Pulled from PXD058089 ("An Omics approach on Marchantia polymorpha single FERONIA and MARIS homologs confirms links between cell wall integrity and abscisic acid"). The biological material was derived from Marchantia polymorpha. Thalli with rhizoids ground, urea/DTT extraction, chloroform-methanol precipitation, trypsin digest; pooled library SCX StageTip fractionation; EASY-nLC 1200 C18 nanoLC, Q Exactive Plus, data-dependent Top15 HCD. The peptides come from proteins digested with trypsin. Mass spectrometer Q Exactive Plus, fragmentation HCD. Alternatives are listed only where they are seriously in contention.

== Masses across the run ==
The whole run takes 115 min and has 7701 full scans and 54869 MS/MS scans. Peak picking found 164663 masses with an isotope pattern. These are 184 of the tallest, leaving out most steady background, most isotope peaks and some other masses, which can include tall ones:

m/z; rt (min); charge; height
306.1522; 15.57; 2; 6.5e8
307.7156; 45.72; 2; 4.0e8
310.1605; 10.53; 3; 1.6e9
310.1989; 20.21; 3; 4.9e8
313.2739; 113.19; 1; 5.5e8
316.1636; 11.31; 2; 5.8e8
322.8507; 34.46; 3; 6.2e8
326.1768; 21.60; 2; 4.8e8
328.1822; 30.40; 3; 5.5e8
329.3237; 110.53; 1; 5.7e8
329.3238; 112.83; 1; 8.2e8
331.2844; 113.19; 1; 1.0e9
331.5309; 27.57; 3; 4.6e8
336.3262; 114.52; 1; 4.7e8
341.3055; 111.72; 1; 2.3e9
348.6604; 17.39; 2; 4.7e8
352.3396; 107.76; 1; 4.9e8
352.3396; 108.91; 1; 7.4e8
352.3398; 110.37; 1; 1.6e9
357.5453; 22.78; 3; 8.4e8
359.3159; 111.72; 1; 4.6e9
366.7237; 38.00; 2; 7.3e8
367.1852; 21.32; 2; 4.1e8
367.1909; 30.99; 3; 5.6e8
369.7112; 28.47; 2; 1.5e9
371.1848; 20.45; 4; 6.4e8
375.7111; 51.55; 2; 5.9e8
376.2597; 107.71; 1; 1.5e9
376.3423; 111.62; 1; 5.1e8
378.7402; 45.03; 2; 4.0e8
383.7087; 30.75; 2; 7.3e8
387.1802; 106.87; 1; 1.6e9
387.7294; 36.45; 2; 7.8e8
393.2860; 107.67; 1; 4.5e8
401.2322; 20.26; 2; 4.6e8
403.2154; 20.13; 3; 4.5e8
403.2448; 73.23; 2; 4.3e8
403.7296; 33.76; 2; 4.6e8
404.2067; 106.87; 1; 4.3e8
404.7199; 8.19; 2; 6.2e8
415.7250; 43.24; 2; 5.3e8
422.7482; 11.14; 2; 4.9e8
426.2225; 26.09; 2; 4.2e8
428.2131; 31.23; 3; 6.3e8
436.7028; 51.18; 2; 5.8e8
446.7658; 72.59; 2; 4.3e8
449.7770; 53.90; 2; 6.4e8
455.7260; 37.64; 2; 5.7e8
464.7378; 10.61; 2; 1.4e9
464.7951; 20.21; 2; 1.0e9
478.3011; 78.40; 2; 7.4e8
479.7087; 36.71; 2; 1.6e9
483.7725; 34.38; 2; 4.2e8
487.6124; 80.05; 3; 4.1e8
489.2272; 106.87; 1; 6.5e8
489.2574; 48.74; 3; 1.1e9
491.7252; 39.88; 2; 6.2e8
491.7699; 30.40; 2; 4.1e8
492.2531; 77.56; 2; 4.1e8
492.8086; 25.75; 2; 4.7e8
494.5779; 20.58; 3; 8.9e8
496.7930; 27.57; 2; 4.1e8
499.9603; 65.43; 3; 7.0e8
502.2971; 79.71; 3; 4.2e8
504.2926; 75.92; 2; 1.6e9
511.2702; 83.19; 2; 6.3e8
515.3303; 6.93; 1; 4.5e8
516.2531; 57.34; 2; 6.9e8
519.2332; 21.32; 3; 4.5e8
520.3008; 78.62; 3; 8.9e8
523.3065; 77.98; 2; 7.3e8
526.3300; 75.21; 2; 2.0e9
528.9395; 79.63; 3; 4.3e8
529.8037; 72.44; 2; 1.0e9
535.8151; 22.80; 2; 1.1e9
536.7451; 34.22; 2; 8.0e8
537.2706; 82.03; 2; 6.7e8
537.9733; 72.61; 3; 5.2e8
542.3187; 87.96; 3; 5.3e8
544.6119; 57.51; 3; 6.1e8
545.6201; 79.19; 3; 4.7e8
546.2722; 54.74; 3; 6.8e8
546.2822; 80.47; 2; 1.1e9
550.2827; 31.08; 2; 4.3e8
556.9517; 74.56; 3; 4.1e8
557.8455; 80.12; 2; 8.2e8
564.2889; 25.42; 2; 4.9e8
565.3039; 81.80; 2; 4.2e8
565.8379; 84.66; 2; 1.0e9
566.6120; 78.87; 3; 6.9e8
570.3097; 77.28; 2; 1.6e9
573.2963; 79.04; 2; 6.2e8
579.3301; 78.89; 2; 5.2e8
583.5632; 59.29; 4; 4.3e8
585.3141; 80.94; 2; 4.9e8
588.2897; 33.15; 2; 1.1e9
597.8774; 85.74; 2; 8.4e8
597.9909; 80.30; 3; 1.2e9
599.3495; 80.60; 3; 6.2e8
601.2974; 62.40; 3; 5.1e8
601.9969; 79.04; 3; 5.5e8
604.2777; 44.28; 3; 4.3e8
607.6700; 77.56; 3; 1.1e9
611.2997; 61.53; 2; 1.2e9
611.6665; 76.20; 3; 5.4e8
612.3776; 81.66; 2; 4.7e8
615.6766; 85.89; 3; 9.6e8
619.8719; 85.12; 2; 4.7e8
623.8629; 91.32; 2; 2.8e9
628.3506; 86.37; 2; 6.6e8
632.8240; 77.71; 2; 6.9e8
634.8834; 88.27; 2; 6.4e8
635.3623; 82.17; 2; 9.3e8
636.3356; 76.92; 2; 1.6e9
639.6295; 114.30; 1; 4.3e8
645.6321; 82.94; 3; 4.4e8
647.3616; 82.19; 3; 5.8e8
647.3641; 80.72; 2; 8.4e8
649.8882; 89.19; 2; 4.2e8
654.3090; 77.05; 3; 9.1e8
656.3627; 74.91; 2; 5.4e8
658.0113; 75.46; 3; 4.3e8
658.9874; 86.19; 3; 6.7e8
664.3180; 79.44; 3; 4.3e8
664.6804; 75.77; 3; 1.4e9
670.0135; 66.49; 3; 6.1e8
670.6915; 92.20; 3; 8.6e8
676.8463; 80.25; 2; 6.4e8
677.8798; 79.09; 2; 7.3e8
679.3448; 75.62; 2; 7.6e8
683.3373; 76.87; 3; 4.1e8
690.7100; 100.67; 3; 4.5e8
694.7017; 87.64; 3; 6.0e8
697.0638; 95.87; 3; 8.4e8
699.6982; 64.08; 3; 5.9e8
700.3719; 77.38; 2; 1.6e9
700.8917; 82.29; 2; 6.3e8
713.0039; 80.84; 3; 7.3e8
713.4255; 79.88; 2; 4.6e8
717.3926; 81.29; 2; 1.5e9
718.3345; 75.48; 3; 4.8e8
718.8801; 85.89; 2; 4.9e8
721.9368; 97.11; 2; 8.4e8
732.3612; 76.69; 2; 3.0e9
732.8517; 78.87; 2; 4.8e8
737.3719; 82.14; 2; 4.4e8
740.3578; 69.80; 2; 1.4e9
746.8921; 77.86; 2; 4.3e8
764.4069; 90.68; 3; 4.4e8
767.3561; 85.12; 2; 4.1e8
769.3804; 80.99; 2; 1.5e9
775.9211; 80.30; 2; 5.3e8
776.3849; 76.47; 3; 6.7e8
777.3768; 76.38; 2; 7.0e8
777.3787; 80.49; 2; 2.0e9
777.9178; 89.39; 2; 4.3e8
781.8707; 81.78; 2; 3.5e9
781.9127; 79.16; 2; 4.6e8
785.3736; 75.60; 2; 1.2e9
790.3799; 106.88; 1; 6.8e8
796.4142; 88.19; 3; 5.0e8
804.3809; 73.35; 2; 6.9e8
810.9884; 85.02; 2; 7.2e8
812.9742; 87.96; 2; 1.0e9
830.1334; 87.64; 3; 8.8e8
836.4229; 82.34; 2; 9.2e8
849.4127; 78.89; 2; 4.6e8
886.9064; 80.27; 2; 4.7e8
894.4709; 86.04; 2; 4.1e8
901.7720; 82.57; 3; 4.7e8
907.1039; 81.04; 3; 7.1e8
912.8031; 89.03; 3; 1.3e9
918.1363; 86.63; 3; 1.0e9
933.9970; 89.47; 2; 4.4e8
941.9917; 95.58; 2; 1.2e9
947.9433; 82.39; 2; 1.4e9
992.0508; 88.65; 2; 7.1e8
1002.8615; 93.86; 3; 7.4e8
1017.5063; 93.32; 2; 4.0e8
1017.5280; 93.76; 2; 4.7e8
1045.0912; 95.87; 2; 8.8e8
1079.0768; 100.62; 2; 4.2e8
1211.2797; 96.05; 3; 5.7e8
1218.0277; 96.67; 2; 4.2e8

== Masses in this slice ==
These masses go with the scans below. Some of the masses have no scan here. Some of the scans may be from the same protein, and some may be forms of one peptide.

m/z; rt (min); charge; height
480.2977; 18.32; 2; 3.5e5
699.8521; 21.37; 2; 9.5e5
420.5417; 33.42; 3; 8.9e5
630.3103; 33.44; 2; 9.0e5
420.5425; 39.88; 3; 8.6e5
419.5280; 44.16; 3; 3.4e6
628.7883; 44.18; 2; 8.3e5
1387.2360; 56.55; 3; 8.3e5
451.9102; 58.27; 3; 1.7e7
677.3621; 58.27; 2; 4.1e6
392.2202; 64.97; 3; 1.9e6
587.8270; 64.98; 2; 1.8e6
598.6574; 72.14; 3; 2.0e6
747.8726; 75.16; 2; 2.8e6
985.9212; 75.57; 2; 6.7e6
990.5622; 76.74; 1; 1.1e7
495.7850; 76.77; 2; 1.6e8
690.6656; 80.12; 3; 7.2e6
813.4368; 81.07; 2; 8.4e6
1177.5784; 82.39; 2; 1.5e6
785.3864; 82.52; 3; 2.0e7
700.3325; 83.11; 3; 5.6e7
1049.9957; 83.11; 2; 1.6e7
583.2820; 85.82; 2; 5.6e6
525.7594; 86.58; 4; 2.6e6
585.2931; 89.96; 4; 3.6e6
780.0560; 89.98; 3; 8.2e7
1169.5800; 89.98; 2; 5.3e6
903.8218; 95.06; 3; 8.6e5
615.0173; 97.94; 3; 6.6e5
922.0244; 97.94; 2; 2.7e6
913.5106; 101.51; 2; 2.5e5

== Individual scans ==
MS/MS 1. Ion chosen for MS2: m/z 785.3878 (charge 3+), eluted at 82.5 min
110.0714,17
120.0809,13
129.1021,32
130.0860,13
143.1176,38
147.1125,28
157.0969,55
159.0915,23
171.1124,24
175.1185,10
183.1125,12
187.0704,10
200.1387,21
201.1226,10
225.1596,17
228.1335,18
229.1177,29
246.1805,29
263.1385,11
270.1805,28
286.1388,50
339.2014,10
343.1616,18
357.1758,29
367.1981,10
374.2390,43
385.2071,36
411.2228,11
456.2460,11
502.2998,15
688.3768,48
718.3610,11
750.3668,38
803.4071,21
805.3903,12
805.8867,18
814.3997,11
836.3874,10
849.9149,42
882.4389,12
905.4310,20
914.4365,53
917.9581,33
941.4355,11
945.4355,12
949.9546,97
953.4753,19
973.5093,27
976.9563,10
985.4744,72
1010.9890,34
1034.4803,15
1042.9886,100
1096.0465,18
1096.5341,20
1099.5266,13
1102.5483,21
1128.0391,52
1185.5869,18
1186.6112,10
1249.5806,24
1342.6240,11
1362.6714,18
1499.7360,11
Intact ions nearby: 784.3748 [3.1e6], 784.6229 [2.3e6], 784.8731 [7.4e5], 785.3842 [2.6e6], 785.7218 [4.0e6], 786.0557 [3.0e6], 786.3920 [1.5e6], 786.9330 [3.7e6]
Proposed sequence: VGLDAAEAQHLM(ox)EGLDWQGAVK (99%)
Ion assignments:
y(19)++ 1042.9886
y(17)++ 949.9546
y(18)++ 985.4744
b(2)+ 157.0969
y(16)++ 914.4365
y(21)++ 1128.0391
int GLD 286.1388
y(6)+ 688.3768
y(4)+ 374.2390
y(15)++ 849.9149
y(13)++ 750.3668
int GL-CO 143.1176
b(4)+ 385.2071
y(19)-CH4SO++ 1010.9890
y(17)-CH4SO++ 917.9581
a(2)+ 129.1021
y(2)+ 246.1805
int LD 229.1177
int GLDA 357.1758
y(1)+ 147.1125
b(3)+ 270.1805
y(9)+ 973.5093
int GL 171.1124
y(11)+ 1249.5806
W immonium 159.0915
y(10)+ 1102.5483
y(7)+ 803.4071
y(16)-H2O++ 905.4310
y(18)-CH4SO++ 953.4753
y(14)-NH3++ 805.8867
y(12)+ 1362.6714
y(21)-CH4SO++ 1096.0465
y(11)-CH4SO+ 1185.5869
int AAEA 343.1616
int GAV 228.1335
H immonium 110.0714
y(19)-NH3++ 1034.4803
y(5)+ 502.2998
y(20)++ 1099.5266
y(1)-NH3+ 130.0860
y(14)-H2O++ 805.3903
y(16)-CH4SO++ 882.4389
b(5)+ 456.2460
y(13)+ 1499.7360
y(17)-NH3++ 941.4355
y(14)++ 814.3997
b(4)-H2O+ 367.1981
y(18)-NH3++ 976.9563
int LD-CO 201.1226
int DA 187.0704

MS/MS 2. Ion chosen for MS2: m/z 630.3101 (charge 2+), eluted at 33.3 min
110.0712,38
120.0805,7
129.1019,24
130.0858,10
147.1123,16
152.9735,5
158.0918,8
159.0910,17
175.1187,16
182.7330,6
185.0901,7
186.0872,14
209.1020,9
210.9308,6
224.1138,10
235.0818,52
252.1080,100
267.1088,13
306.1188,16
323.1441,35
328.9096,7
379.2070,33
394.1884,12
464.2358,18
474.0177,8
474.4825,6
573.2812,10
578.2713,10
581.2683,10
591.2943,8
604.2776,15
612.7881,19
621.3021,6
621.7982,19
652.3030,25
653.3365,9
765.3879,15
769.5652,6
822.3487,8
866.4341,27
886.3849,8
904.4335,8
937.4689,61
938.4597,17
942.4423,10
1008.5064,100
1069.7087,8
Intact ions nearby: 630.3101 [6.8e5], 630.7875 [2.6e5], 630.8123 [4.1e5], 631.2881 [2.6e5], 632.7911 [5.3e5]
Proposed sequence: NHAATIASN(deam)GFR (98%)
Ion assignments:
y(10)+ 1008.5064
b(2)+ 252.1080
y(9)+ 937.4689
b(2)-NH3+ 235.0818
H immonium 110.0712
b(3)+ 323.1441
y(3)+ 379.2070
y(8)+ 866.4341
y(6)+ 652.3030
prec-NH3++ 621.7982
b(3)-NH3+ 306.1188
y(1)+ 175.1187
y(7)+ 765.3879
y(5)+ 581.2683
y(11)++ 573.2812
a(2)+ 224.1138
int HA 209.1020
y(1)-NH3+ 158.0918
F immonium 120.0805
prec-H2O++ 621.3021

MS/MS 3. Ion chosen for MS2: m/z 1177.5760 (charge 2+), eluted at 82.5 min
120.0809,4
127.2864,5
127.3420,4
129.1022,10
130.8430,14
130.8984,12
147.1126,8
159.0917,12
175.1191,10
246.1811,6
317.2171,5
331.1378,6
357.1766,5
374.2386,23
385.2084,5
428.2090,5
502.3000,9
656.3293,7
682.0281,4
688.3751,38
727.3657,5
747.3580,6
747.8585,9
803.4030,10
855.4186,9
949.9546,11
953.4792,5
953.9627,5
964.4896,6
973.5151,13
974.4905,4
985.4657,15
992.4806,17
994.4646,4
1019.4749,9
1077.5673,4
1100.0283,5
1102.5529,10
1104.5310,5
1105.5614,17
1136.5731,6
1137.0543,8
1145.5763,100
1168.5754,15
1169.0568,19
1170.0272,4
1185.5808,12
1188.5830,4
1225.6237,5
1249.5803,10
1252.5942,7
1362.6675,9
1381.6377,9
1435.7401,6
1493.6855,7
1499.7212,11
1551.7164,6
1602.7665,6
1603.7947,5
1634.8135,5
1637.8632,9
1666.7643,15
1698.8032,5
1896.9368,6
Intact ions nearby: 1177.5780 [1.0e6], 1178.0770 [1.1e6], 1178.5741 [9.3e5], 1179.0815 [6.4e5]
Same neutral mass as scan 1, at another charge and at about the same time. Shared peaks include scan 1's y(7)+, y(9)+, y(10)+, y(11)+, y(12)+, y(13)+, y(17)++ and y(18)++.
Proposed sequence: VGLDAAEAQHLM(ox)EGLDWQGAVK (99%)
Ion assignments:
prec-CH4SO++ 1145.5763
y(6)+ 688.3751
y(4)+ 374.2386
prec-NH3++ 1169.0568
b(11)+ 1105.5614
b(10)+ 992.4806
y(18)++ 985.4657
prec-H2O++ 1168.5754
b(16)+ 1666.7643
y(9)+ 973.5151
W immonium 159.0917
y(11)-CH4SO+ 1185.5808
y(13)+ 1499.7212
y(17)++ 949.9546
a(2)+ 129.1022
y(10)+ 1102.5529
y(7)+ 803.4030
y(11)+ 1249.5803
y(5)+ 502.3000
b(9)+ 855.4186
y(12)+ 1362.6675
b(19)++ 1019.4749
b(13)+ 1381.6377
y(1)+ 147.1126
b(7)+ 656.3293
b(12)+ 1252.5942
b(15)+ 1551.7164
y(2)+ 246.1811
b(16)-CH4SO+ 1602.7665
b(4)+ 385.2084
y(3)+ 317.2171
y(15)+ 1698.8032
y(18)-CH4SO++ 953.4792
b(8)+ 727.3657
b(21)++ 1104.5310
int GLDA 357.1766
a(11)+ 1077.5673

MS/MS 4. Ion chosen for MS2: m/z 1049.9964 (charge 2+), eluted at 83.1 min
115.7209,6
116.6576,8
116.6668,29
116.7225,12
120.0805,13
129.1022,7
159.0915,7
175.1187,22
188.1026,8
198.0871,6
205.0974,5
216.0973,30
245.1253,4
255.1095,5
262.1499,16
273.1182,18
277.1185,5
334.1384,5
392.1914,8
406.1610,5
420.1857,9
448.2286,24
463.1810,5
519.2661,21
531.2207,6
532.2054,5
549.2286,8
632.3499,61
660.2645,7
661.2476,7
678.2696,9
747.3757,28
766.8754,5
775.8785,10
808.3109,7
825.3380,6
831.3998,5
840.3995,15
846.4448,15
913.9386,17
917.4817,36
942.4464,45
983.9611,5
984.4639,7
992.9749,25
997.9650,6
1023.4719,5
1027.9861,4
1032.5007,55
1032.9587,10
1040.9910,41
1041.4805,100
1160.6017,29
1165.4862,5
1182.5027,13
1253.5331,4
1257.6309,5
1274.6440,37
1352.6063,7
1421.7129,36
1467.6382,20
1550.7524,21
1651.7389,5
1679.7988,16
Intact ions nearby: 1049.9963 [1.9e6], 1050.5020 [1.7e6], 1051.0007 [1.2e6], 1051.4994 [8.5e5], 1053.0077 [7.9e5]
Proposed sequence: NTGFEEFNKDAVDLAWSR (99%)
Ion assignments:
prec-NH3++ 1041.4805
y(5)+ 632.3499
y(9)+ 1032.5007
y(16)++ 942.4464
prec-H2O++ 1040.9910
y(11)+ 1274.6440
y(8)+ 917.4817
y(12)+ 1421.7129
b(2)+ 216.0973
y(10)+ 1160.6017
y(6)+ 747.3757
y(17)++ 992.9749
y(3)+ 448.2286
y(1)+ 175.1187
y(4)+ 519.2661
y(13)+ 1550.7524
b(13)+ 1467.6382
b(3)+ 273.1182
y(15)++ 913.9386
y(2)+ 262.1499
y(14)+ 1679.7988
y(7)+ 846.4448
y(14)++ 840.3995
F immonium 120.0805
b(10)+ 1182.5027
y(13)++ 775.8785
b(4)+ 420.1857
b(6)+ 678.2696
b(5)+ 549.2286
a(4)+ 392.1914
a(2)+ 188.1026
b(12)+ 1352.6063
W immonium 159.0915
b(7)-NH3+ 808.3109
y(17)-NH3++ 984.4639
b(6)-NH3+ 661.2476
b(6)-H2O+ 660.2645
b(7)+ 825.3380
b(5)-H2O+ 531.2207
b(2)-H2O+ 198.0871
y(17)-H2O++ 983.9611
int FEE 406.1610
y(13)-H2O++ 766.8754
int GFEE 463.1810
b(3)-H2O+ 255.1095
int FE 277.1185
b(5)-NH3+ 532.2054
y(14)-H2O++ 831.3998
int GF 205.0974
b(10)-NH3+ 1165.4862
int GFE 334.1384
b(11)+ 1253.5331
a(3)+ 245.1253

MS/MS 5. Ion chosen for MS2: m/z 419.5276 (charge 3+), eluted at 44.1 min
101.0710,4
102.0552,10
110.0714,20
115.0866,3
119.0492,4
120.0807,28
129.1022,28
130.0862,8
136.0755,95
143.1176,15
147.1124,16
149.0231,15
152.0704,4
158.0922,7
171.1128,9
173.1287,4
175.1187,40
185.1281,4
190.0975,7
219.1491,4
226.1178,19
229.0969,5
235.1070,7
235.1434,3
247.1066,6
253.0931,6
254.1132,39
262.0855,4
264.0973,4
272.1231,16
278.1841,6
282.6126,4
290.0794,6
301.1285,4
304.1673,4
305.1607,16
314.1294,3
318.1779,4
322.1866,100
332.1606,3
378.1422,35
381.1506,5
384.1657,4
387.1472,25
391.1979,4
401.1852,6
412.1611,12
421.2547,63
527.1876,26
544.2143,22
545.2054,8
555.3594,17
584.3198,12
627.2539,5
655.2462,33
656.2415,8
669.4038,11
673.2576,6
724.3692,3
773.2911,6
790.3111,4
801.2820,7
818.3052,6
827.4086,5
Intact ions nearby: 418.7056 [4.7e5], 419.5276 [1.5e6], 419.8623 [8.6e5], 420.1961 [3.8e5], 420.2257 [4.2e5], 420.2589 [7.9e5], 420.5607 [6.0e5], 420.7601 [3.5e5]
Proposed sequence: EYHDQYVFR (99%)
Ion assignments:
y(2)+ 322.1866
Y immonium 136.0755
y(3)+ 421.2547
y(1)+ 175.1187
b(5)-H2O+ 655.2462
F immonium 120.0807
b(4)-H2O+ 527.1876
int YHDQ 544.2143
H immonium 110.0714
y(2)-NH3+ 305.1607
b(3)-H2O+ 412.1611
y(4)+ 584.3198
a(1)+ 102.0552
b(5)-NH3+ 656.2415
b(4)+ 545.2054
y(1)-NH3+ 158.0922
int HD 253.0931
b(6)-H2O+ 818.3052
b(5)+ 673.2576
y(6)+ 827.4086
int HDQ 381.1506
int YH 301.1285
int QYV 391.1979
Q immonium 101.0710
b(4)-H2O++ 264.0973

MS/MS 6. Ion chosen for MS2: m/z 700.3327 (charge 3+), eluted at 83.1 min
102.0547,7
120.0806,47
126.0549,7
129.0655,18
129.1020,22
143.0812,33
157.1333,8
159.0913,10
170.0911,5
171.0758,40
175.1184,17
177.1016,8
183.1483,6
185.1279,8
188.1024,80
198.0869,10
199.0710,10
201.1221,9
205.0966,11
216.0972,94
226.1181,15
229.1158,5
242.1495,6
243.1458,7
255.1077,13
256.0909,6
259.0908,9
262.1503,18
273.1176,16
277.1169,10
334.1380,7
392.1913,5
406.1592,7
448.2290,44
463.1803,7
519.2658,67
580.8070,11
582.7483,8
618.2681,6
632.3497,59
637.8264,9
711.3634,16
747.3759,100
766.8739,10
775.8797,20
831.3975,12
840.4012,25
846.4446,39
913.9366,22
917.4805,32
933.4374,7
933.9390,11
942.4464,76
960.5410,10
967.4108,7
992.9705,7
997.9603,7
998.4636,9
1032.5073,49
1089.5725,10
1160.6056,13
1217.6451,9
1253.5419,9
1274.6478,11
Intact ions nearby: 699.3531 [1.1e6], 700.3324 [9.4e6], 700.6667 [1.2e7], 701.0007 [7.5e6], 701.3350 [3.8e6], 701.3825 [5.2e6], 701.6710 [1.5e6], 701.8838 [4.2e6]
The same neutral mass as scan 4, at another charge and at about the same time. Recurring here: scan 4's y(9)+, y(10)+, y(11)+, y(13)++, y(14)++, y(15)++, y(16)++ and y(17)++.
Proposed sequence: NTGFEEFNKDAVDLAWSR (99%)
Ion assignments:
y(6)+ 747.3759
b(2)+ 216.0972
a(2)+ 188.1024
y(16)++ 942.4464
y(4)+ 519.2658
y(5)+ 632.3497
y(9)+ 1032.5073
F immonium 120.0806
y(3)+ 448.2290
y(7)+ 846.4446
y(8)+ 917.4805
y(14)++ 840.4012
y(15)++ 913.9366
y(13)++ 775.8797
y(2)+ 262.1503
y(1)+ 175.1184
y(12)++ 711.3634
b(3)+ 273.1176
y(10)+ 1160.6056
b(3)-H2O+ 255.1077
y(14)-H2O++ 831.3975
int GF 205.0966
y(11)+ 1274.6478
y(10)++ 580.8070
y(16)-NH3++ 933.9390
y(13)-H2O++ 766.8739
b(2)-H2O+ 198.0869
int FE 277.1169
W immonium 159.0913
b(2)-NH3+ 199.0710
b(11)+ 1253.5419
int DL-CO 201.1221
y(11)++ 637.8264
int EE 259.0908
int LA-CO 157.1333
int LA 185.1279
int GF-CO 177.1016
b(10)-H2O++ 582.7483
y(17)++ 992.9705
y(16)-H2O++ 933.4374
E immonium 102.0547
int NK 243.1458
int FEE 406.1592
int GFE 334.1380
int GFEE 463.1803
b(3)-NH3+ 256.0909
b(11)-H2O++ 618.2681
int DL 229.1158

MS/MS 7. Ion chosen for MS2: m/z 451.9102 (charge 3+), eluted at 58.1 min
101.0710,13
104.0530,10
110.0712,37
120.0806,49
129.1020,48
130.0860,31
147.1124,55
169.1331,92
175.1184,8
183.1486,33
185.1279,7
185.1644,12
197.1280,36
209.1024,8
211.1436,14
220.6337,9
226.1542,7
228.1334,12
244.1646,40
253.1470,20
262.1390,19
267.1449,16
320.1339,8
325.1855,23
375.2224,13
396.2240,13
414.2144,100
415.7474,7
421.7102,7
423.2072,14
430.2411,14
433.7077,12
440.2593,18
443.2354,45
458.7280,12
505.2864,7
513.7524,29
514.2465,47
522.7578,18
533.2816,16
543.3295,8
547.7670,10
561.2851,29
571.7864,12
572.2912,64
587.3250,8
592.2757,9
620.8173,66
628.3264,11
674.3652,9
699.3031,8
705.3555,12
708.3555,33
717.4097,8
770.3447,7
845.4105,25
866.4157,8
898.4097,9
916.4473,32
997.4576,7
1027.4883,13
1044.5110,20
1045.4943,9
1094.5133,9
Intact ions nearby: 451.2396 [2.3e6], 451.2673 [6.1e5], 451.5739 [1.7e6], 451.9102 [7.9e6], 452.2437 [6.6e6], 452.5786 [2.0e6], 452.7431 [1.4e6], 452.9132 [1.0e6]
Proposed sequence: IPVQAHFGELDK (99%)
Ion assignments:
y(11)+++ 414.2144
int PV-CO 169.1331
y(11)++ 620.8173
y(10)++ 572.2912
y(1)+ 147.1124
F immonium 120.0806
y(1)-H2O+ 129.1020
y(9)-NH3++ 514.2465
H immonium 110.0712
int PV 197.1280
y(6)+ 708.3555
a(2)+ 183.1486
y(8)+ 916.4473
y(1)-NH3+ 130.0860
y(9)-H2O++ 513.7524
y(5)+ 561.2851
y(7)+ 845.4105
int PVQ 325.1855
y(9)+ 1044.5110
y(2)+ 262.1390
y(9)++ 522.7578
int PVQAH 533.2816
b(2)+ 211.1436
y(7)++ 423.2072
int PVQA 396.2240
Q immonium 101.0710
y(9)-NH3+ 1027.4883
y(3)+ 375.2224
y(8)++ 458.7280
int VQ 228.1334
int AH 209.1024

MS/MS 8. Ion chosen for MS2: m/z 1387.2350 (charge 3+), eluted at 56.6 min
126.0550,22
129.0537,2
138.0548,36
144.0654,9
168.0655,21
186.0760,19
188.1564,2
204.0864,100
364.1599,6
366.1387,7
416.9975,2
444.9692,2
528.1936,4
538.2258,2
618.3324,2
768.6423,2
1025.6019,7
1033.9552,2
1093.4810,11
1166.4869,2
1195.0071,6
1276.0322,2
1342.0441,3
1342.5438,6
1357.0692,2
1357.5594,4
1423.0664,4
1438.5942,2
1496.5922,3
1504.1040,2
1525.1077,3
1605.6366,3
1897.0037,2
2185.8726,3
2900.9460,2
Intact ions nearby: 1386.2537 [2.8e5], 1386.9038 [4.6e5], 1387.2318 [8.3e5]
Proposed sequence: unknown

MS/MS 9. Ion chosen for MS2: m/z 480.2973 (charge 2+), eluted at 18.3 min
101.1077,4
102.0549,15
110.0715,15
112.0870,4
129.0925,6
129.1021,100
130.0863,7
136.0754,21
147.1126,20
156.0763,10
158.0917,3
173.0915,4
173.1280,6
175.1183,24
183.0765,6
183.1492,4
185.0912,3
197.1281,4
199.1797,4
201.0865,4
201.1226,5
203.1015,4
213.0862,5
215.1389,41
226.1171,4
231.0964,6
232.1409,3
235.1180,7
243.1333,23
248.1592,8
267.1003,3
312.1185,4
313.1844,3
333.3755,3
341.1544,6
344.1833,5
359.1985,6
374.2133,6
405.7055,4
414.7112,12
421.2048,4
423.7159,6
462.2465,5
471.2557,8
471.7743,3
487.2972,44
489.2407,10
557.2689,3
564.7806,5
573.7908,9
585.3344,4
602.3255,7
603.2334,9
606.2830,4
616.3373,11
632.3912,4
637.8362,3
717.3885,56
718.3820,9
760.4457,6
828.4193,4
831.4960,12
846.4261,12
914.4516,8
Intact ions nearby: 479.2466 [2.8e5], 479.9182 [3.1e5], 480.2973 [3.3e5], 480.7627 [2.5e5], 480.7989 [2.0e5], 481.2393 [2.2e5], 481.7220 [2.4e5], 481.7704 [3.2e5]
Proposed sequence: KAQASLLTK (80%)
Ion assignments:
y(1)-H2O+ 129.1021
y(1)+ 147.1126
y(8)+ 831.4960
y(2)+ 248.1592
y(1)-NH3+ 130.0863
y(7)+ 760.4457
a(1)+ 101.1077
y(6)+ 632.3912
prec-NH3++ 471.7743

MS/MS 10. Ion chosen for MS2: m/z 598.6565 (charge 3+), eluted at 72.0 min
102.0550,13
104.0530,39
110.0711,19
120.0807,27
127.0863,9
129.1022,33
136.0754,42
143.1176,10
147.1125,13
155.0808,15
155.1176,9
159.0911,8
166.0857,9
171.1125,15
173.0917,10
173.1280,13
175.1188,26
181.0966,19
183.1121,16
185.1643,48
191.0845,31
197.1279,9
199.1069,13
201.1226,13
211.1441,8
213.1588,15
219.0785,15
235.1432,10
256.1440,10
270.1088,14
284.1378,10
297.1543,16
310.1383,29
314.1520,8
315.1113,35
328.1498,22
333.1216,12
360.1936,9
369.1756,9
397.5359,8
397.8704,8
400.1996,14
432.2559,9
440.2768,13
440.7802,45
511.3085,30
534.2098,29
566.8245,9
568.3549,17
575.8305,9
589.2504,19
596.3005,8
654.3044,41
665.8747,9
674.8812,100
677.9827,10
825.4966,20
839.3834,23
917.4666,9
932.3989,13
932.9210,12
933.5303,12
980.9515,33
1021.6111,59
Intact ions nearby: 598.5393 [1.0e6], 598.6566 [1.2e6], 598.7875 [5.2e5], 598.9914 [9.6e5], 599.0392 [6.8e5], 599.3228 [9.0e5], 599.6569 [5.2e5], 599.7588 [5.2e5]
Proposed sequence: GGMSIPTEPVGSLPRPAK (90%)
Ion assignments:
y(13)++ 674.8812
y(10)+ 1021.6111
M immonium 104.0530
b(4)-H2O+ 315.1113
y(1)-H2O+ 129.1022
y(10)++ 511.3085
int PTE-H2O 310.1383
int PTE 328.1498
y(8)+ 825.4966
y(5)+ 568.3549
y(2)-NH3+ 201.1226
E immonium 102.0550
y(1)+ 147.1125
b(4)+ 333.1216
y(13)-H2O++ 665.8747
y(11)++ 575.8305
y(11)-H2O++ 566.8245

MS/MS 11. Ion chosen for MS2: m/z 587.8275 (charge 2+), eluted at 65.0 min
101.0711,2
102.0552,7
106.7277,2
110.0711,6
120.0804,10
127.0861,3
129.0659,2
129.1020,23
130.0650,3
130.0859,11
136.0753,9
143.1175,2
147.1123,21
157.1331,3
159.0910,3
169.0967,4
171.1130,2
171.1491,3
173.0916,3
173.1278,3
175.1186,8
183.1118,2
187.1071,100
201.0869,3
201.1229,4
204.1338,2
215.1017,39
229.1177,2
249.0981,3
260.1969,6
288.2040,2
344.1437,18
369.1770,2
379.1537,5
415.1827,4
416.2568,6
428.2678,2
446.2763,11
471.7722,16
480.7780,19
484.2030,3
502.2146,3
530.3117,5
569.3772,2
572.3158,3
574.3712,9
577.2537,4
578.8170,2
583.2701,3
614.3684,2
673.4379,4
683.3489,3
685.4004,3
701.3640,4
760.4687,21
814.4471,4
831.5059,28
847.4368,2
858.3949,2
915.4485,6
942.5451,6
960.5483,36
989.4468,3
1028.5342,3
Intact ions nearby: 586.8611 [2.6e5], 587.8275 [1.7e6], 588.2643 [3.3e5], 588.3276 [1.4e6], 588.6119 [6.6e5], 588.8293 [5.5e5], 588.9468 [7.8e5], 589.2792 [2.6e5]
Proposed sequence: DVEASVKWLK (99%)
Ion assignments:
a(2)+ 187.1071
b(2)+ 215.1017
y(8)+ 960.5483
y(7)+ 831.5059
y(1)-H2O+ 129.1020
y(1)+ 147.1123
y(6)+ 760.4687
y(8)++ 480.7780
b(3)+ 344.1437
y(8)-H2O++ 471.7722
y(3)+ 446.2763
y(1)-NH3+ 130.0859
y(4)+ 574.3712
E immonium 102.0552
y(8)-H2O+ 942.5451
y(7)++ 416.2568
y(2)+ 260.1969
b(8)+ 915.4485
y(9)++ 530.3117
y(5)+ 673.4379
int VE-CO 201.1229
b(4)+ 415.1827
b(9)+ 1028.5342
b(5)-H2O+ 484.2030
int EA 201.0869
b(5)+ 502.2146
W immonium 159.0910
b(6)-H2O+ 583.2701
int EA-CO 173.0916
prec-H2O++ 578.8170
y(3)-H2O+ 428.2678
int VE 229.1177

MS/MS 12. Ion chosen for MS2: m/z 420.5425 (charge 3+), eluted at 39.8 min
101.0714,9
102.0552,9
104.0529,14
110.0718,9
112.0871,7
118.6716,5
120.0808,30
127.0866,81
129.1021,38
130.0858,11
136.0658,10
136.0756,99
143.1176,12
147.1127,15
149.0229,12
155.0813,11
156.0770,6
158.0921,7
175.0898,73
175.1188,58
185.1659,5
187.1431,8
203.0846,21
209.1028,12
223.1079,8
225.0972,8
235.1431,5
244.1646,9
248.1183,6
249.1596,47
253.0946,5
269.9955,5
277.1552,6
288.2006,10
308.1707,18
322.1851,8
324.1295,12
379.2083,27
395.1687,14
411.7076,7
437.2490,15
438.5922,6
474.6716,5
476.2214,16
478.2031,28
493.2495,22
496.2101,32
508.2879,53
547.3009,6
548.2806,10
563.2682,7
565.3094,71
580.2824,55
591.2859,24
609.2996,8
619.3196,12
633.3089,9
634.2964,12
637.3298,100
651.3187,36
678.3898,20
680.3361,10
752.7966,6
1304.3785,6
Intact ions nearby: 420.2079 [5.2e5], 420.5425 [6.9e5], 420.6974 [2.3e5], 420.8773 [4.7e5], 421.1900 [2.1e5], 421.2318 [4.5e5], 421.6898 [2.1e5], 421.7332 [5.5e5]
Proposed sequence: N(deam)HAATIASNGFR (98%)
Ion assignments:
y(1)+ 175.1188
y(5)+ 580.2824
y(6)+ 651.3187
b(5)+ 496.2101
F immonium 120.0808
b(5)-H2O+ 478.2031
y(3)+ 379.2083
b(6)-H2O+ 591.2859
y(4)+ 493.2495
y(4)-NH3+ 476.2214
b(4)+ 395.1687
y(6)-NH3+ 634.2964
b(3)+ 324.1295
b(7)+ 680.3361
H immonium 110.0718
y(6)-H2O+ 633.3089
y(2)+ 322.1851
a(2)+ 225.0972
b(6)+ 609.2996
y(1)-NH3+ 158.0921
R-NH3 immonium 112.0871
b(2)+ 253.0946

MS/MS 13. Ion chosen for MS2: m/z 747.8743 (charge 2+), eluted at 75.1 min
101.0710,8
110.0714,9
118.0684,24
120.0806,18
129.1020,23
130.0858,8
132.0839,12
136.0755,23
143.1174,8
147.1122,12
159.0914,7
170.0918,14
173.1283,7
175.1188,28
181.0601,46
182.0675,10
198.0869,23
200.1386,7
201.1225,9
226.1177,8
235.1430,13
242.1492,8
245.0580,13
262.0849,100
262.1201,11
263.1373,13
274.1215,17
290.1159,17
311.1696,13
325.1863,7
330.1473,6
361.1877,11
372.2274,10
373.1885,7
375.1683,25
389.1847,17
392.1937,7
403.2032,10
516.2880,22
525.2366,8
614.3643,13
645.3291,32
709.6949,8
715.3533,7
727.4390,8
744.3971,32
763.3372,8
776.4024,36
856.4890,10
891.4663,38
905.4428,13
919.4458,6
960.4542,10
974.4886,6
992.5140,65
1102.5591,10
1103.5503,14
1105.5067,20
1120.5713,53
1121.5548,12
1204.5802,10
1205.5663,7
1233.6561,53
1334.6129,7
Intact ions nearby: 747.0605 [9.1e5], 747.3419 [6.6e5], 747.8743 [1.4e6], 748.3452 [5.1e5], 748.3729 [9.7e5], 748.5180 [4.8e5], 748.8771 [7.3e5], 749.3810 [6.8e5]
Proposed sequence: NM(ox)LQTFVELNNR (99%)
Ion assignments:
b(2)+ 262.0849
y(8)+ 992.5140
y(10)+ 1233.6561
y(9)+ 1120.5713
y(7)+ 891.4663
y(6)+ 744.3971
y(5)+ 645.3291
y(1)+ 175.1188
b(3)+ 375.1683
b(2)-CH4SO+ 198.0869
y(4)+ 516.2880
F immonium 120.0806
int M(ox)LQ 389.1847
y(9)-NH3+ 1103.5503
b(2)-NH3+ 245.0580
b(3)-CH4SO+ 311.1696
y(9)-H2O+ 1102.5591
y(3)+ 403.2032
Q immonium 101.0710
int LQ 242.1492
Probably mixed in: VYFDIEIGGKPAGK (2+, m/z 747.40): y(1)+ 147.1122, b(2)+ 263.1373, b(4)+ 525.2366, y(7)+ 614.3643, y(8)+ 727.4390, y(9)+ 856.4890

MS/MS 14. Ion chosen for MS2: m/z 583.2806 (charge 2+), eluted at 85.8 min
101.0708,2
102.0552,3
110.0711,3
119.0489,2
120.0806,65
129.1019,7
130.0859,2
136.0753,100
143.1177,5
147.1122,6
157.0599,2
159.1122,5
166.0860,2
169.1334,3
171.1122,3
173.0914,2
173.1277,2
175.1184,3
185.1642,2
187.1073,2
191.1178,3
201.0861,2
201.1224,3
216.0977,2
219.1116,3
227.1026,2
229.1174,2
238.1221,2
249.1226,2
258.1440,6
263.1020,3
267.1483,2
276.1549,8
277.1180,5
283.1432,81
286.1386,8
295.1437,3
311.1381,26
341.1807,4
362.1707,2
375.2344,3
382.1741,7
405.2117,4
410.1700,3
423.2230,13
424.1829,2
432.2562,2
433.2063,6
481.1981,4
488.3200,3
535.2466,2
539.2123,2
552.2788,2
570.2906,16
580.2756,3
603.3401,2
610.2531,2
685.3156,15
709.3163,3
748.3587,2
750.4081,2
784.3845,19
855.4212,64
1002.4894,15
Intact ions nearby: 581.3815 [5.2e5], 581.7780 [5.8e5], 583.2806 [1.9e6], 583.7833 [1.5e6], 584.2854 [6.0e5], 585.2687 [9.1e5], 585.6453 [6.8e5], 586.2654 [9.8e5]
Proposed sequence: YFAVDFFEK (99%)
Ion assignments:
Y immonium 136.0753
a(2)+ 283.1432
F immonium 120.0806
y(7)+ 855.4212
b(2)+ 311.1381
y(6)+ 784.3845
y(4)+ 570.2906
y(5)+ 685.3156
y(8)+ 1002.4894
y(3)+ 423.2230
int AVD 286.1386
y(2)+ 276.1549
b(3)+ 382.1741
y(1)-H2O+ 129.1019
int FAVD 433.2063
y(1)+ 147.1122
y(2)-H2O+ 258.1440
int AV-CO 143.1177
int FE 277.1180
y(3)-H2O+ 405.2117
int FA 219.1116
int DFF 410.1700
E immonium 102.0552
int FF 295.1437
int FA-CO 191.1178
int DF 263.1020
int AV 171.1122
y(1)-NH3+ 130.0859
int FE-CO 249.1226
y(4)-H2O+ 552.2788
int VDF 362.1707
int DFFE 539.2123
int FFE 424.1829
int FF-CO 267.1483

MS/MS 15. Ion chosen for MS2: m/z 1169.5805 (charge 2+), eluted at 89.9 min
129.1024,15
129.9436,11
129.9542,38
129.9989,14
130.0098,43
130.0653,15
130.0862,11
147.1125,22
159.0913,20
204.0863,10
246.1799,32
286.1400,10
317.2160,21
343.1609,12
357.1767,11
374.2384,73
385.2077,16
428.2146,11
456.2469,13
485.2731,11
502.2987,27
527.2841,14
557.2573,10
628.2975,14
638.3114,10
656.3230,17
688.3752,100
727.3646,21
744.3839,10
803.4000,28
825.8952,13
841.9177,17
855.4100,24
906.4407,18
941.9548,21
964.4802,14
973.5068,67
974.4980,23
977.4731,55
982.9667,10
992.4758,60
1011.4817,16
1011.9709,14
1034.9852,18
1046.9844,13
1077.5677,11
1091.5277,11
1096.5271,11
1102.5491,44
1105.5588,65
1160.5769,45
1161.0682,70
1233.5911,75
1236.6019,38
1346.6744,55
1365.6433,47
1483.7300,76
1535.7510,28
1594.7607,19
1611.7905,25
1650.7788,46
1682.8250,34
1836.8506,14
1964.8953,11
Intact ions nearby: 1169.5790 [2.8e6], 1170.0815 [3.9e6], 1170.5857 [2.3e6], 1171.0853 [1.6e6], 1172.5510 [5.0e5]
Relative to scan 3, the neutral mass is about 15.99 Da lighter. The peaks in common include that scan's y(2)+, y(3)+, y(4)+, y(5)+, y(6)+, y(7)+, y(9)+ and y(10)+. Shifted by that mass, divided by the ion's charge: that scan's b(12)+ to 1236.6019, b(13)+ to 1365.6433, b(15)+ to 1535.7510, b(16)+ to 1650.7788, b(19)++ to 1011.4817.
Proposed sequence: VGLDAAEAQHLMEGLDWQGAVK (99%)
Ion assignments:
y(6)+ 688.3752
y(13)+ 1483.7300
y(11)+ 1233.5911
y(4)+ 374.2384
prec-NH3++ 1161.0682
y(9)+ 973.5068
b(11)+ 1105.5588
b(10)+ 992.4758
y(12)+ 1346.6744
y(18)++ 977.4731
b(13)+ 1365.6433
b(16)+ 1650.7788
prec-H2O++ 1160.5769
y(10)+ 1102.5491
b(12)+ 1236.6019
y(15)+ 1682.8250
y(2)+ 246.1799
y(7)+ 803.4000
b(15)+ 1535.7510
y(5)+ 502.2987
y(14)+ 1611.7905
b(9)+ 855.4100
y(1)+ 147.1125
y(17)++ 941.9548
y(3)+ 317.2160
b(8)+ 727.3646
W immonium 159.0913
y(14)-NH3+ 1594.7607
y(19)++ 1034.9852
y(16)++ 906.4407
b(7)+ 656.3230
y(15)++ 841.9177
b(4)+ 385.2077
b(19)++ 1011.4817
a(2)+ 129.1024
a(10)+ 964.4802
b(6)+ 527.2841
b(17)+ 1836.8506
b(5)+ 456.2469
b(20)++ 1046.9844
b(16)++ 825.8952
int AAEA 343.1609
int GLDA 357.1767
y(20)++ 1091.5277
a(11)+ 1077.5677
b(18)+ 1964.8953
y(1)-NH3+ 130.0862
y(5)-NH3+ 485.2731
b(21)++ 1096.5271
b(18)++ 982.9667
int GLD 286.1400
b(7)-H2O+ 638.3114

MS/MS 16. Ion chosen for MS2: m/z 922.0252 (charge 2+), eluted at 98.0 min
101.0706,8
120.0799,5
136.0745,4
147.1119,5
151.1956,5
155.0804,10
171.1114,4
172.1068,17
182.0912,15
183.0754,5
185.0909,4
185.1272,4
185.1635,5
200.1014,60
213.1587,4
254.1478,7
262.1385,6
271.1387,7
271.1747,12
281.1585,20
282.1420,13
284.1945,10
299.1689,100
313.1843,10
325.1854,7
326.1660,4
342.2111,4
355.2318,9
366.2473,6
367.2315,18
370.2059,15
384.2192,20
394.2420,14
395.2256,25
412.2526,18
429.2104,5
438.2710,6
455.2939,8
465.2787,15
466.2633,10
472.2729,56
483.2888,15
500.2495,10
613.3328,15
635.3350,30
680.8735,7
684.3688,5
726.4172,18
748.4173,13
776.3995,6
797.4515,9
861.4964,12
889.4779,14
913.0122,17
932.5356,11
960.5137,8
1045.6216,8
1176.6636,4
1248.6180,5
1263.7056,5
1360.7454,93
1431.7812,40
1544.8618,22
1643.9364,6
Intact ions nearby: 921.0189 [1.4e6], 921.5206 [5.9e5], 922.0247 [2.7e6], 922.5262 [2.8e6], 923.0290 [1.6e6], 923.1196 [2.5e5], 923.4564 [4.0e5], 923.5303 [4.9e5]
Proposed sequence: QAVIAPSMLALLYPLDK (99%)
Ion assignments:
b(3)+ 299.1689
y(12)+ 1360.7454
b(2)+ 200.1014
y(4)+ 472.2729
y(13)+ 1431.7812
y(5)+ 635.3350
b(4)-NH3+ 395.2256
y(14)+ 1544.8618
b(3)-H2O+ 281.1585
b(4)+ 412.2526
prec-H2O++ 913.0122
a(2)+ 172.1068
int PSMLAL 613.3328
b(2)-H2O+ 182.0912
b(5)+ 483.2888
b(5)-H2O+ 465.2787
b(4)-H2O+ 394.2420
b(3)-NH3+ 282.1420
y(6)+ 748.4173
a(3)+ 271.1747
y(7)+ 861.4964
y(8)+ 932.5356
int AVI 284.1945
b(5)-NH3+ 466.2633
int PSMLA 500.2495
int AVIA 355.2318
a(1)+ 101.0706
a(5)+ 455.2939
y(9)+ 1045.6216
y(12)++ 680.8735
y(15)+ 1643.9364
y(2)+ 262.1385
int PSML 429.2104
b(2)-NH3+ 183.0754
int VI-CO 185.1635
y(1)+ 147.1119
y(10)+ 1176.6636
int VI 213.1587
Y immonium 136.0745
int AV 171.1114
int IA 185.1272
int PLD 326.1660
int PS 185.0909

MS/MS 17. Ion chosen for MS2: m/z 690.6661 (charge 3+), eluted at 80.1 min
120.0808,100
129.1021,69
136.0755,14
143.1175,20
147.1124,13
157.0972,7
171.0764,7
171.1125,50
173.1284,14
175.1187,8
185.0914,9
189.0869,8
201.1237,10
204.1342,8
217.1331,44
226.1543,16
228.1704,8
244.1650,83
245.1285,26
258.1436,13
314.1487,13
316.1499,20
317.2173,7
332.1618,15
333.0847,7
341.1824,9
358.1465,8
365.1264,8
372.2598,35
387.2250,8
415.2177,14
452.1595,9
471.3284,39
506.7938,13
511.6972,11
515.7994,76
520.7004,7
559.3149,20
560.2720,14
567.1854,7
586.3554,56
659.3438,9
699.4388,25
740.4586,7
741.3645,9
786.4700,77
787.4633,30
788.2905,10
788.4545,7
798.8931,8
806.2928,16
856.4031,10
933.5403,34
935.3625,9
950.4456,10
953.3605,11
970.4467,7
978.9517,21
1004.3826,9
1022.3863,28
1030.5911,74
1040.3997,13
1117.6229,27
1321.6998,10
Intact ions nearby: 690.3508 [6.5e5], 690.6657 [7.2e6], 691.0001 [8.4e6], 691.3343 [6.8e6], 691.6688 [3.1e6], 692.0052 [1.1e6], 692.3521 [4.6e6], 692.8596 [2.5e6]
Proposed sequence: LGSTDDC(cam)GFSPFSIDVKPK (99%)
Ion assignments:
F immonium 120.0808
y(2)+ 244.1650
y(7)+ 786.4700
y(9)++ 515.7994
y(9)+ 1030.5911
y(1)-H2O+ 129.1021
y(5)+ 586.3554
b(2)+ 171.1125
int PF-CO 217.1331
y(4)+ 471.3284
y(3)+ 372.2598
y(8)+ 933.5403
b(10)-H2O+ 1022.3863
y(10)+ 1117.6229
int PF 245.1285
y(6)+ 699.4388
y(18)++ 978.9517
int SID 316.1499
a(2)+ 143.1175
y(10)++ 559.3149
b(8)+ 806.2928
y(2)-H2O+ 226.1543
int FSP 332.1618
int SIDV 415.2177
int SI-CO 173.1284
int PFSID 560.2720
y(1)+ 147.1124
int FSP-H2O 314.1487
b(10)+ 1040.3997
b(3)+ 258.1436
y(9)-H2O++ 506.7938
b(9)+ 953.3605
int SI 201.1237
y(17)++ 950.4456
b(8)-H2O+ 788.2905
y(15)++ 856.4031
int C(cam)GFS 452.1595
b(9)-H2O+ 935.3625
int SP 185.0914
b(4)-H2O+ 341.1824
y(14)++ 798.8931
int VK 228.1704
int C(cam)GF 365.1264
int ST 189.0869
int ST-H2O 171.0764
y(18)-NH3++ 970.4467
int DC(cam)G 333.0847
int SP-CO 157.0972

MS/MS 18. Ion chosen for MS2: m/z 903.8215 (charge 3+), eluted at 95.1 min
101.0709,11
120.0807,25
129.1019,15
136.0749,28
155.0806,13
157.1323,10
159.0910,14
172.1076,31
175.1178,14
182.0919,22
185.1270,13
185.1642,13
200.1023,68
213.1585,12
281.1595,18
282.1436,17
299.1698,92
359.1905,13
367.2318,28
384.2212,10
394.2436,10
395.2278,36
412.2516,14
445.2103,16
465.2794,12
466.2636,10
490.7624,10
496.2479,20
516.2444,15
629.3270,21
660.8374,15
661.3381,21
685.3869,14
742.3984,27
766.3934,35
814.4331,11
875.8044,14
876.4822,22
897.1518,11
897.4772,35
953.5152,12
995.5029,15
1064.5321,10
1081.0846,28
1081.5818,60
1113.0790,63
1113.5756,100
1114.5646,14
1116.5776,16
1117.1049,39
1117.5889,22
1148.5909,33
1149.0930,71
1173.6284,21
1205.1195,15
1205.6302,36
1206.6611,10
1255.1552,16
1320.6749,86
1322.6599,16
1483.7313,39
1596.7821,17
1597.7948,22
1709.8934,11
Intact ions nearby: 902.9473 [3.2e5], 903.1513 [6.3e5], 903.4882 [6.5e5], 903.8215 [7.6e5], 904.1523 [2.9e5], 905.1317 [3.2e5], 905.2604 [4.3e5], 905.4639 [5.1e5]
Proposed sequence: QAVIAPSM(ox)LALLYPLDKEIEGYTR via the M+2 peak (90%)
Ion assignments:
y(19)++ isotope 1113.5756
b(3)+ 299.1698
y(11)+ 1320.6749
y(20)++ isotope 1149.0930
b(2)+ 200.1023
y(19)++ 1113.0790
y(12)+ 1483.7313
y(21)++ isotope 1205.6302
b(4)-NH3+ 395.2278
prec-NH3+++ 897.4772
y(20)++ 1148.5909
a(2)+ 172.1076
Y immonium 136.0749
b(2)-H2O+ 182.0919
y(11)++ isotope 661.3381
int PSM(ox)LAL 629.3270
y(4)+ 496.2479
b(3)-H2O+ 281.1595
b(3)-NH3+ 282.1436
int PSM(ox)L 445.2103
y(11)++ 660.8374
int PSM(ox)LA 516.2444
y(8)+ 995.5029
y(21)++ 1205.1195
y(1)+ 175.1178
b(4)+ 412.2516
int VI-CO 185.1642
int IA 185.1270
b(5)-H2O+ 465.2794
int VI 213.1585
y(14)+ 1709.8934
a(1)+ 101.0709
prec-H2O+++ 897.1518
b(4)-H2O+ 394.2436
int IA-CO 157.1323
b(5)-NH3+ 466.2636
y(18)++ 1064.5321

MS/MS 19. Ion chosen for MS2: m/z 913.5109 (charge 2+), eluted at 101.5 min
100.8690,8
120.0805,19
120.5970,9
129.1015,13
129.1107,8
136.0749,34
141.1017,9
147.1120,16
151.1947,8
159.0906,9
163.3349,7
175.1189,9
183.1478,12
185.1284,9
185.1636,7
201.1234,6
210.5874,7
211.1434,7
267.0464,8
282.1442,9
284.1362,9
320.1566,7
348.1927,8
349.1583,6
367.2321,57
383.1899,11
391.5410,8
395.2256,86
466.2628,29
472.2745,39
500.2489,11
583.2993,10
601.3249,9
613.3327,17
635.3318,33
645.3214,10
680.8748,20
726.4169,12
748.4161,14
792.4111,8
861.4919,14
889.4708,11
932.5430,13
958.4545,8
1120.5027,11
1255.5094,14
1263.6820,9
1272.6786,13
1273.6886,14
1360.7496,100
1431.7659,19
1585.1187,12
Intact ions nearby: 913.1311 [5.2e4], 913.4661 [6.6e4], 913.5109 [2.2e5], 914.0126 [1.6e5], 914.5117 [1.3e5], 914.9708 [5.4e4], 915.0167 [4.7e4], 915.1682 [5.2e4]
Against scan 16, this peptide measures about 17.03 Da lighter. Recurring here: that scan's y(4)+, y(5)+, y(6)+, y(7)+, y(8)+, y(12)+, y(12)++ and y(13)+. Moved by the same mass: scan 16's b(3)+ to 282.1442, b(4)+ to 395.2256, b(5)+ to 466.2628.
Proposed sequence: (pyro)-QAVIAPSMLALLYPLDK (99%)
Ion assignments:
y(12)+ 1360.7496
b(4)+ 395.2256
a(4)+ 367.2321
y(4)+ 472.2745
Y immonium 136.0749
y(5)+ 635.3318
b(5)+ 466.2628
y(12)++ 680.8748
y(13)+ 1431.7659
int PSMLAL 613.3327
y(1)+ 147.1120
y(6)+ 748.4161
y(7)+ 861.4919
y(8)+ 932.5430
y(1)-H2O+ 129.1015
int PL-CO 183.1478
int PSMLA 500.2489
int IA 185.1284
y(11)+ 1263.6820
b(3)+ 282.1442
int PL 211.1434

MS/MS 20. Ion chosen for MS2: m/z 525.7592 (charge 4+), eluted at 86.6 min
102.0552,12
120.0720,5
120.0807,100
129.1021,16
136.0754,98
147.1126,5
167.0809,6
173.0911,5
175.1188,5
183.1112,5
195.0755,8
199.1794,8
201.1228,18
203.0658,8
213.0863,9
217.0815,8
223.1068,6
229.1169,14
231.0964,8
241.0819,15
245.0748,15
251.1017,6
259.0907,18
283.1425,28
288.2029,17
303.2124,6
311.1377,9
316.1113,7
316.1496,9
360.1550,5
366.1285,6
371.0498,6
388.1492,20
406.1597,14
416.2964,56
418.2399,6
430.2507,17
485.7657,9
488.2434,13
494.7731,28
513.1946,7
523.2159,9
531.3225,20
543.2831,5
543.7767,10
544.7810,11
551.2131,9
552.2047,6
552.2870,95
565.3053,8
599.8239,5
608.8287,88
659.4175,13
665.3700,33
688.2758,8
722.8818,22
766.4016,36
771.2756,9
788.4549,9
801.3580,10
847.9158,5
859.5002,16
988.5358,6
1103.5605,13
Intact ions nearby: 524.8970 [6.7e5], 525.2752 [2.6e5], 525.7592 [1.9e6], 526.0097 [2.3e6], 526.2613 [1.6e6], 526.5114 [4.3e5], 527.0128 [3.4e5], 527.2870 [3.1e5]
Proposed sequence: EEFYSDLLDEAEKDIRK (99%)
Ion assignments:
F immonium 120.0807
Y immonium 136.0754
y(9)++ 552.2870
y(10)++ 608.8287
y(3)+ 416.2964
y(13)++ 766.4016
y(11)++ 665.3700
int FY-CO 283.1425
y(8)++ 494.7731
y(12)++ 722.8818
b(3)-H2O+ 388.1492
y(4)+ 531.3225
int DL-CO 201.1228
b(2)+ 259.0907
y(7)++ 430.2507
y(7)+ 859.5002
y(1)-H2O+ 129.1021
int DE 245.0748
b(2)-H2O+ 241.0819
b(3)+ 406.1597
int DL 229.1169
y(9)+ 1103.5605
y(5)+ 659.4175
a(1)+ 102.0552
y(9)-NH3++ 543.7767
y(8)-H2O++ 485.7657
int SDL 316.1496
b(6)+ 771.2756
int FY 311.1377
b(4)-H2O+ 551.2131
y(6)+ 788.4549
int SD 203.0658
a(2)+ 231.0964
int DE-CO 217.0815
int DEA 316.1113
int FYSD 513.1946
y(8)+ 988.5358
int YSD 366.1285
y(2)+ 303.2124
int YS-CO 223.1068
int YS 251.1017
y(1)+ 147.1126
y(9)-H2O++ 543.2831
y(10)-H2O++ 599.8239

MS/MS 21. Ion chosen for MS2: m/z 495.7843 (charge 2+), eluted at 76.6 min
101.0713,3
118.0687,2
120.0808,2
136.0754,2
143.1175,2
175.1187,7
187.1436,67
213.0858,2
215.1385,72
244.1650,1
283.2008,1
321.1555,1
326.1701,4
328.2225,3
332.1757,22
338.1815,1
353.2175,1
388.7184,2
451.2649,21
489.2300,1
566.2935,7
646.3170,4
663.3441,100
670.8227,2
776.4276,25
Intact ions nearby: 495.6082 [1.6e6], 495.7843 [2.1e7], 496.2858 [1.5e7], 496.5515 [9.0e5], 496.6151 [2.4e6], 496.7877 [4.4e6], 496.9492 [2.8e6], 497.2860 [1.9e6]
Proposed sequence: TLIPDLYR (99%)
Ion assignments:
y(5)+ 663.3441
b(2)+ 215.1385
a(2)+ 187.1436
y(6)+ 776.4276
y(5)++ 332.1757
y(3)+ 451.2649
y(1)+ 175.1187
y(4)+ 566.2935
int IPD 326.1701
y(5)-NH3+ 646.3170
b(3)+ 328.2225
y(6)++ 388.7184
int PD 213.0858
Y immonium 136.0754
y(2)+ 338.1815
y(2)-NH3+ 321.1555
int PDLY 489.2300

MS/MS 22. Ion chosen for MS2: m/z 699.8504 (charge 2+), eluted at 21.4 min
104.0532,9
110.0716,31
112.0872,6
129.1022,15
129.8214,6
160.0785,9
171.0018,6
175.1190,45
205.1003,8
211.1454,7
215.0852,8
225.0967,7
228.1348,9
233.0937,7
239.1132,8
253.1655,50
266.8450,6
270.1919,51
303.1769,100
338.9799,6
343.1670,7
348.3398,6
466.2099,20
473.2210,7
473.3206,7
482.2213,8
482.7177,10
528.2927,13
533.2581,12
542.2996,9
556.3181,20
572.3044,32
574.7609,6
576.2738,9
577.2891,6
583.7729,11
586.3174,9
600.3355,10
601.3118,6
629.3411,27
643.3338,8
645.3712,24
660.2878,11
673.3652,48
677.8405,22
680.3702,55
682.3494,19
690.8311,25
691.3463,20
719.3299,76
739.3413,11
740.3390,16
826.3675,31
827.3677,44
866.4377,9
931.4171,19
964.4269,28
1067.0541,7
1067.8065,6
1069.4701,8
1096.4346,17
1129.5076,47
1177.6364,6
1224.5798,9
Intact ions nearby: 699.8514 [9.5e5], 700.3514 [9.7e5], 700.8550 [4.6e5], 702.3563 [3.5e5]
Proposed sequence: unassigned

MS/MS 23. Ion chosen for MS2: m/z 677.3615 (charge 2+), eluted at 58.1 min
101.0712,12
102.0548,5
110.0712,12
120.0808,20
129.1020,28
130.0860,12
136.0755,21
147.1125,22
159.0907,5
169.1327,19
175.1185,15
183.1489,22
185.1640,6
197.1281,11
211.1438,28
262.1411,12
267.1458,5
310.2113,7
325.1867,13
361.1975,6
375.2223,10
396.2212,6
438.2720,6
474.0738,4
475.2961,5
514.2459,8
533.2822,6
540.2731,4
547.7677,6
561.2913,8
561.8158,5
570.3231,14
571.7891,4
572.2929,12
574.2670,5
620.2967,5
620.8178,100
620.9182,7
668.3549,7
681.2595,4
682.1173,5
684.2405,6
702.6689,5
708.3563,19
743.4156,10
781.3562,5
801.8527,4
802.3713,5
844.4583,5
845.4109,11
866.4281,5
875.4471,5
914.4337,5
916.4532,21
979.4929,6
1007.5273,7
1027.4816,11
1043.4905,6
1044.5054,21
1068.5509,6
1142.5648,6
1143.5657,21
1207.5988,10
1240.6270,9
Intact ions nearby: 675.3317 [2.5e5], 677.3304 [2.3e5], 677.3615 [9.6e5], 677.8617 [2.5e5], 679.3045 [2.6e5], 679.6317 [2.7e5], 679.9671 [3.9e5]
The same neutral mass as scan 7, in a different charge state and at about the same time. Recurring here: scan 7's y(3)+, y(5)+, y(6)+, y(7)+, y(8)+, y(9)+, y(10)++ and y(11)++.
Proposed sequence: IPVQAHFGELDK (99%)
Ion assignments:
y(11)++ 620.8178
b(2)+ 211.1438
y(1)-H2O+ 129.1020
a(2)+ 183.1489
y(1)+ 147.1125
y(9)+ 1044.5054
y(10)+ 1143.5657
y(8)+ 916.4532
F immonium 120.0808
y(6)+ 708.3563
int PV-CO 169.1327
int PVQ 325.1867
y(1)-NH3+ 130.0860
y(10)++ 572.2929
y(2)+ 262.1411
H immonium 110.0712
Q immonium 101.0712
int PV 197.1281
y(7)+ 845.4109
y(9)-NH3+ 1027.4816
y(3)+ 375.2223
b(11)+ 1207.5988
y(11)+ 1240.6270
y(9)-NH3++ 514.2459
y(5)+ 561.2913
prec-H2O++ 668.3549
b(3)+ 310.2113
b(4)+ 438.2720
int PVQAH 533.2822
int PVQA 396.2212
b(9)+ 979.4929
E immonium 102.0548

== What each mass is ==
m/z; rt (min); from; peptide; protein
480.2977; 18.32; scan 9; KAQASLLTK (uncertain); Actin-binding transcription modulator (A0AAF6AS14), if the peptide is right
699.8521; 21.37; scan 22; unknown; -
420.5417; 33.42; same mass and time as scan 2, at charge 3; NHAATIASN(deam)GFR; Dienelactone hydrolase domain-containing protein (A0A176VGA9)
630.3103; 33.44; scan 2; NHAATIASN(deam)GFR; Dienelactone hydrolase domain-containing protein (A0A176VGA9)
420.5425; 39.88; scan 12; N(deam)HAATIASNGFR; Dienelactone hydrolase domain-containing protein (A0A176VGA9)
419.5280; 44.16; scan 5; EYHDQYVFR; Actin-binding transcription modulator (A0AAF6AS14)
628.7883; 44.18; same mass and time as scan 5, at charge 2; EYHDQYVFR; Actin-binding transcription modulator (A0AAF6AS14)
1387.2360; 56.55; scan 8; unknown; -
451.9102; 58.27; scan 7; IPVQAHFGELDK; Dienelactone hydrolase domain-containing protein (A0A176VGA9)
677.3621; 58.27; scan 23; IPVQAHFGELDK; Dienelactone hydrolase domain-containing protein (A0A176VGA9)
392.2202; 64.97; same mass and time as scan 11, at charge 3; DVEASVKWLK; Dienelactone hydrolase domain-containing protein (A0A176VGA9)
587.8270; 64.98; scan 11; DVEASVKWLK; Dienelactone hydrolase domain-containing protein (A0A176VGA9)
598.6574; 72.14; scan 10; GGMSIPTEPVGSLPRPAK; Cobalamin-independent methionine synthase MetE C-terminal/archaeal domain-containing protein (A0A2R6X9I8)
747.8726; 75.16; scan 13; NM(ox)LQTFVELNNR; Cobalamin-independent methionine synthase MetE C-terminal/archaeal domain-containing protein (A0A2R6X9I8)
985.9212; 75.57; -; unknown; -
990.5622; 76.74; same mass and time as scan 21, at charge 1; TLIPDLYR; Dienelactone hydrolase domain-containing protein (A0A176VGA9)
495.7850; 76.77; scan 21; TLIPDLYR; Dienelactone hydrolase domain-containing protein (A0A176VGA9)
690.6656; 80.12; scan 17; LGSTDDC(cam)GFSPFSIDVKPK; Cobalamin-independent methionine synthase MetE C-terminal/archaeal domain-containing protein (A0A2R6X9I8)
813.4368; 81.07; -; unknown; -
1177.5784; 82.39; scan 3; VGLDAAEAQHLM(ox)EGLDWQGAVK; Dienelactone hydrolase domain-containing protein (A0A176VGA9)
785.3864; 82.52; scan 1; VGLDAAEAQHLM(ox)EGLDWQGAVK; Dienelactone hydrolase domain-containing protein (A0A176VGA9)
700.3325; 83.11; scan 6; NTGFEEFNKDAVDLAWSR; Dienelactone hydrolase domain-containing protein (A0A176VGA9)
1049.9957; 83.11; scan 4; NTGFEEFNKDAVDLAWSR; Dienelactone hydrolase domain-containing protein (A0A176VGA9)
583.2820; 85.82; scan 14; YFAVDFFEK; Cobalamin-independent methionine synthase MetE C-terminal/archaeal domain-containing protein (A0A2R6X9I8)
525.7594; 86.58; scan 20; EEFYSDLLDEAEKDIRK; Cobalamin-independent methionine synthase MetE C-terminal/archaeal domain-containing protein (A0A2R6X9I8)
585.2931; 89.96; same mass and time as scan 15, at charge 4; VGLDAAEAQHLMEGLDWQGAVK; Dienelactone hydrolase domain-containing protein (A0A176VGA9)
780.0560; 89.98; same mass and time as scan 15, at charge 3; VGLDAAEAQHLMEGLDWQGAVK; Dienelactone hydrolase domain-containing protein (A0A176VGA9)
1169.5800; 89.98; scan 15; VGLDAAEAQHLMEGLDWQGAVK; Dienelactone hydrolase domain-containing protein (A0A176VGA9)
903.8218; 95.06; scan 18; QAVIAPSM(ox)LALLYPLDKEIEGYTR via the M+2 peak; Cobalamin-independent methionine synthase MetE C-terminal/archaeal domain-containing protein (A0A2R6X9I8)
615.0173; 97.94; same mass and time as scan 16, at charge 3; QAVIAPSMLALLYPLDK; Cobalamin-independent methionine synthase MetE C-terminal/archaeal domain-containing protein (A0A2R6X9I8)
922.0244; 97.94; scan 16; QAVIAPSMLALLYPLDK; Cobalamin-independent methionine synthase MetE C-terminal/archaeal domain-containing protein (A0A2R6X9I8)
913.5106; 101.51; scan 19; (pyro)-QAVIAPSMLALLYPLDK; Cobalamin-independent methionine synthase MetE C-terminal/archaeal domain-containing protein (A0A2R6X9I8)

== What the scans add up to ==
- Scans 1, 2, 3, 4, 6, 7, 11, 12, 15, 21 and 23: 6 peptides of Dienelactone hydrolase domain-containing protein (AXG93_1130s1530, A0A176VGA9). These scans cover residues 100-119, 122-153, 204-215 and 264-281 of its 292 residues.
- Scans 10, 13, 14, 16, 17, 18, 19 and 20: 7 peptides of Cobalamin-independent methionine synthase MetE C-terminal/archaeal domain-containing protein (MARPO_0028s0065, A0A2R6X9I8). These scans cover residues 2-19, 118-126, 137-177, 209-220 and 334-352 of its 383 residues.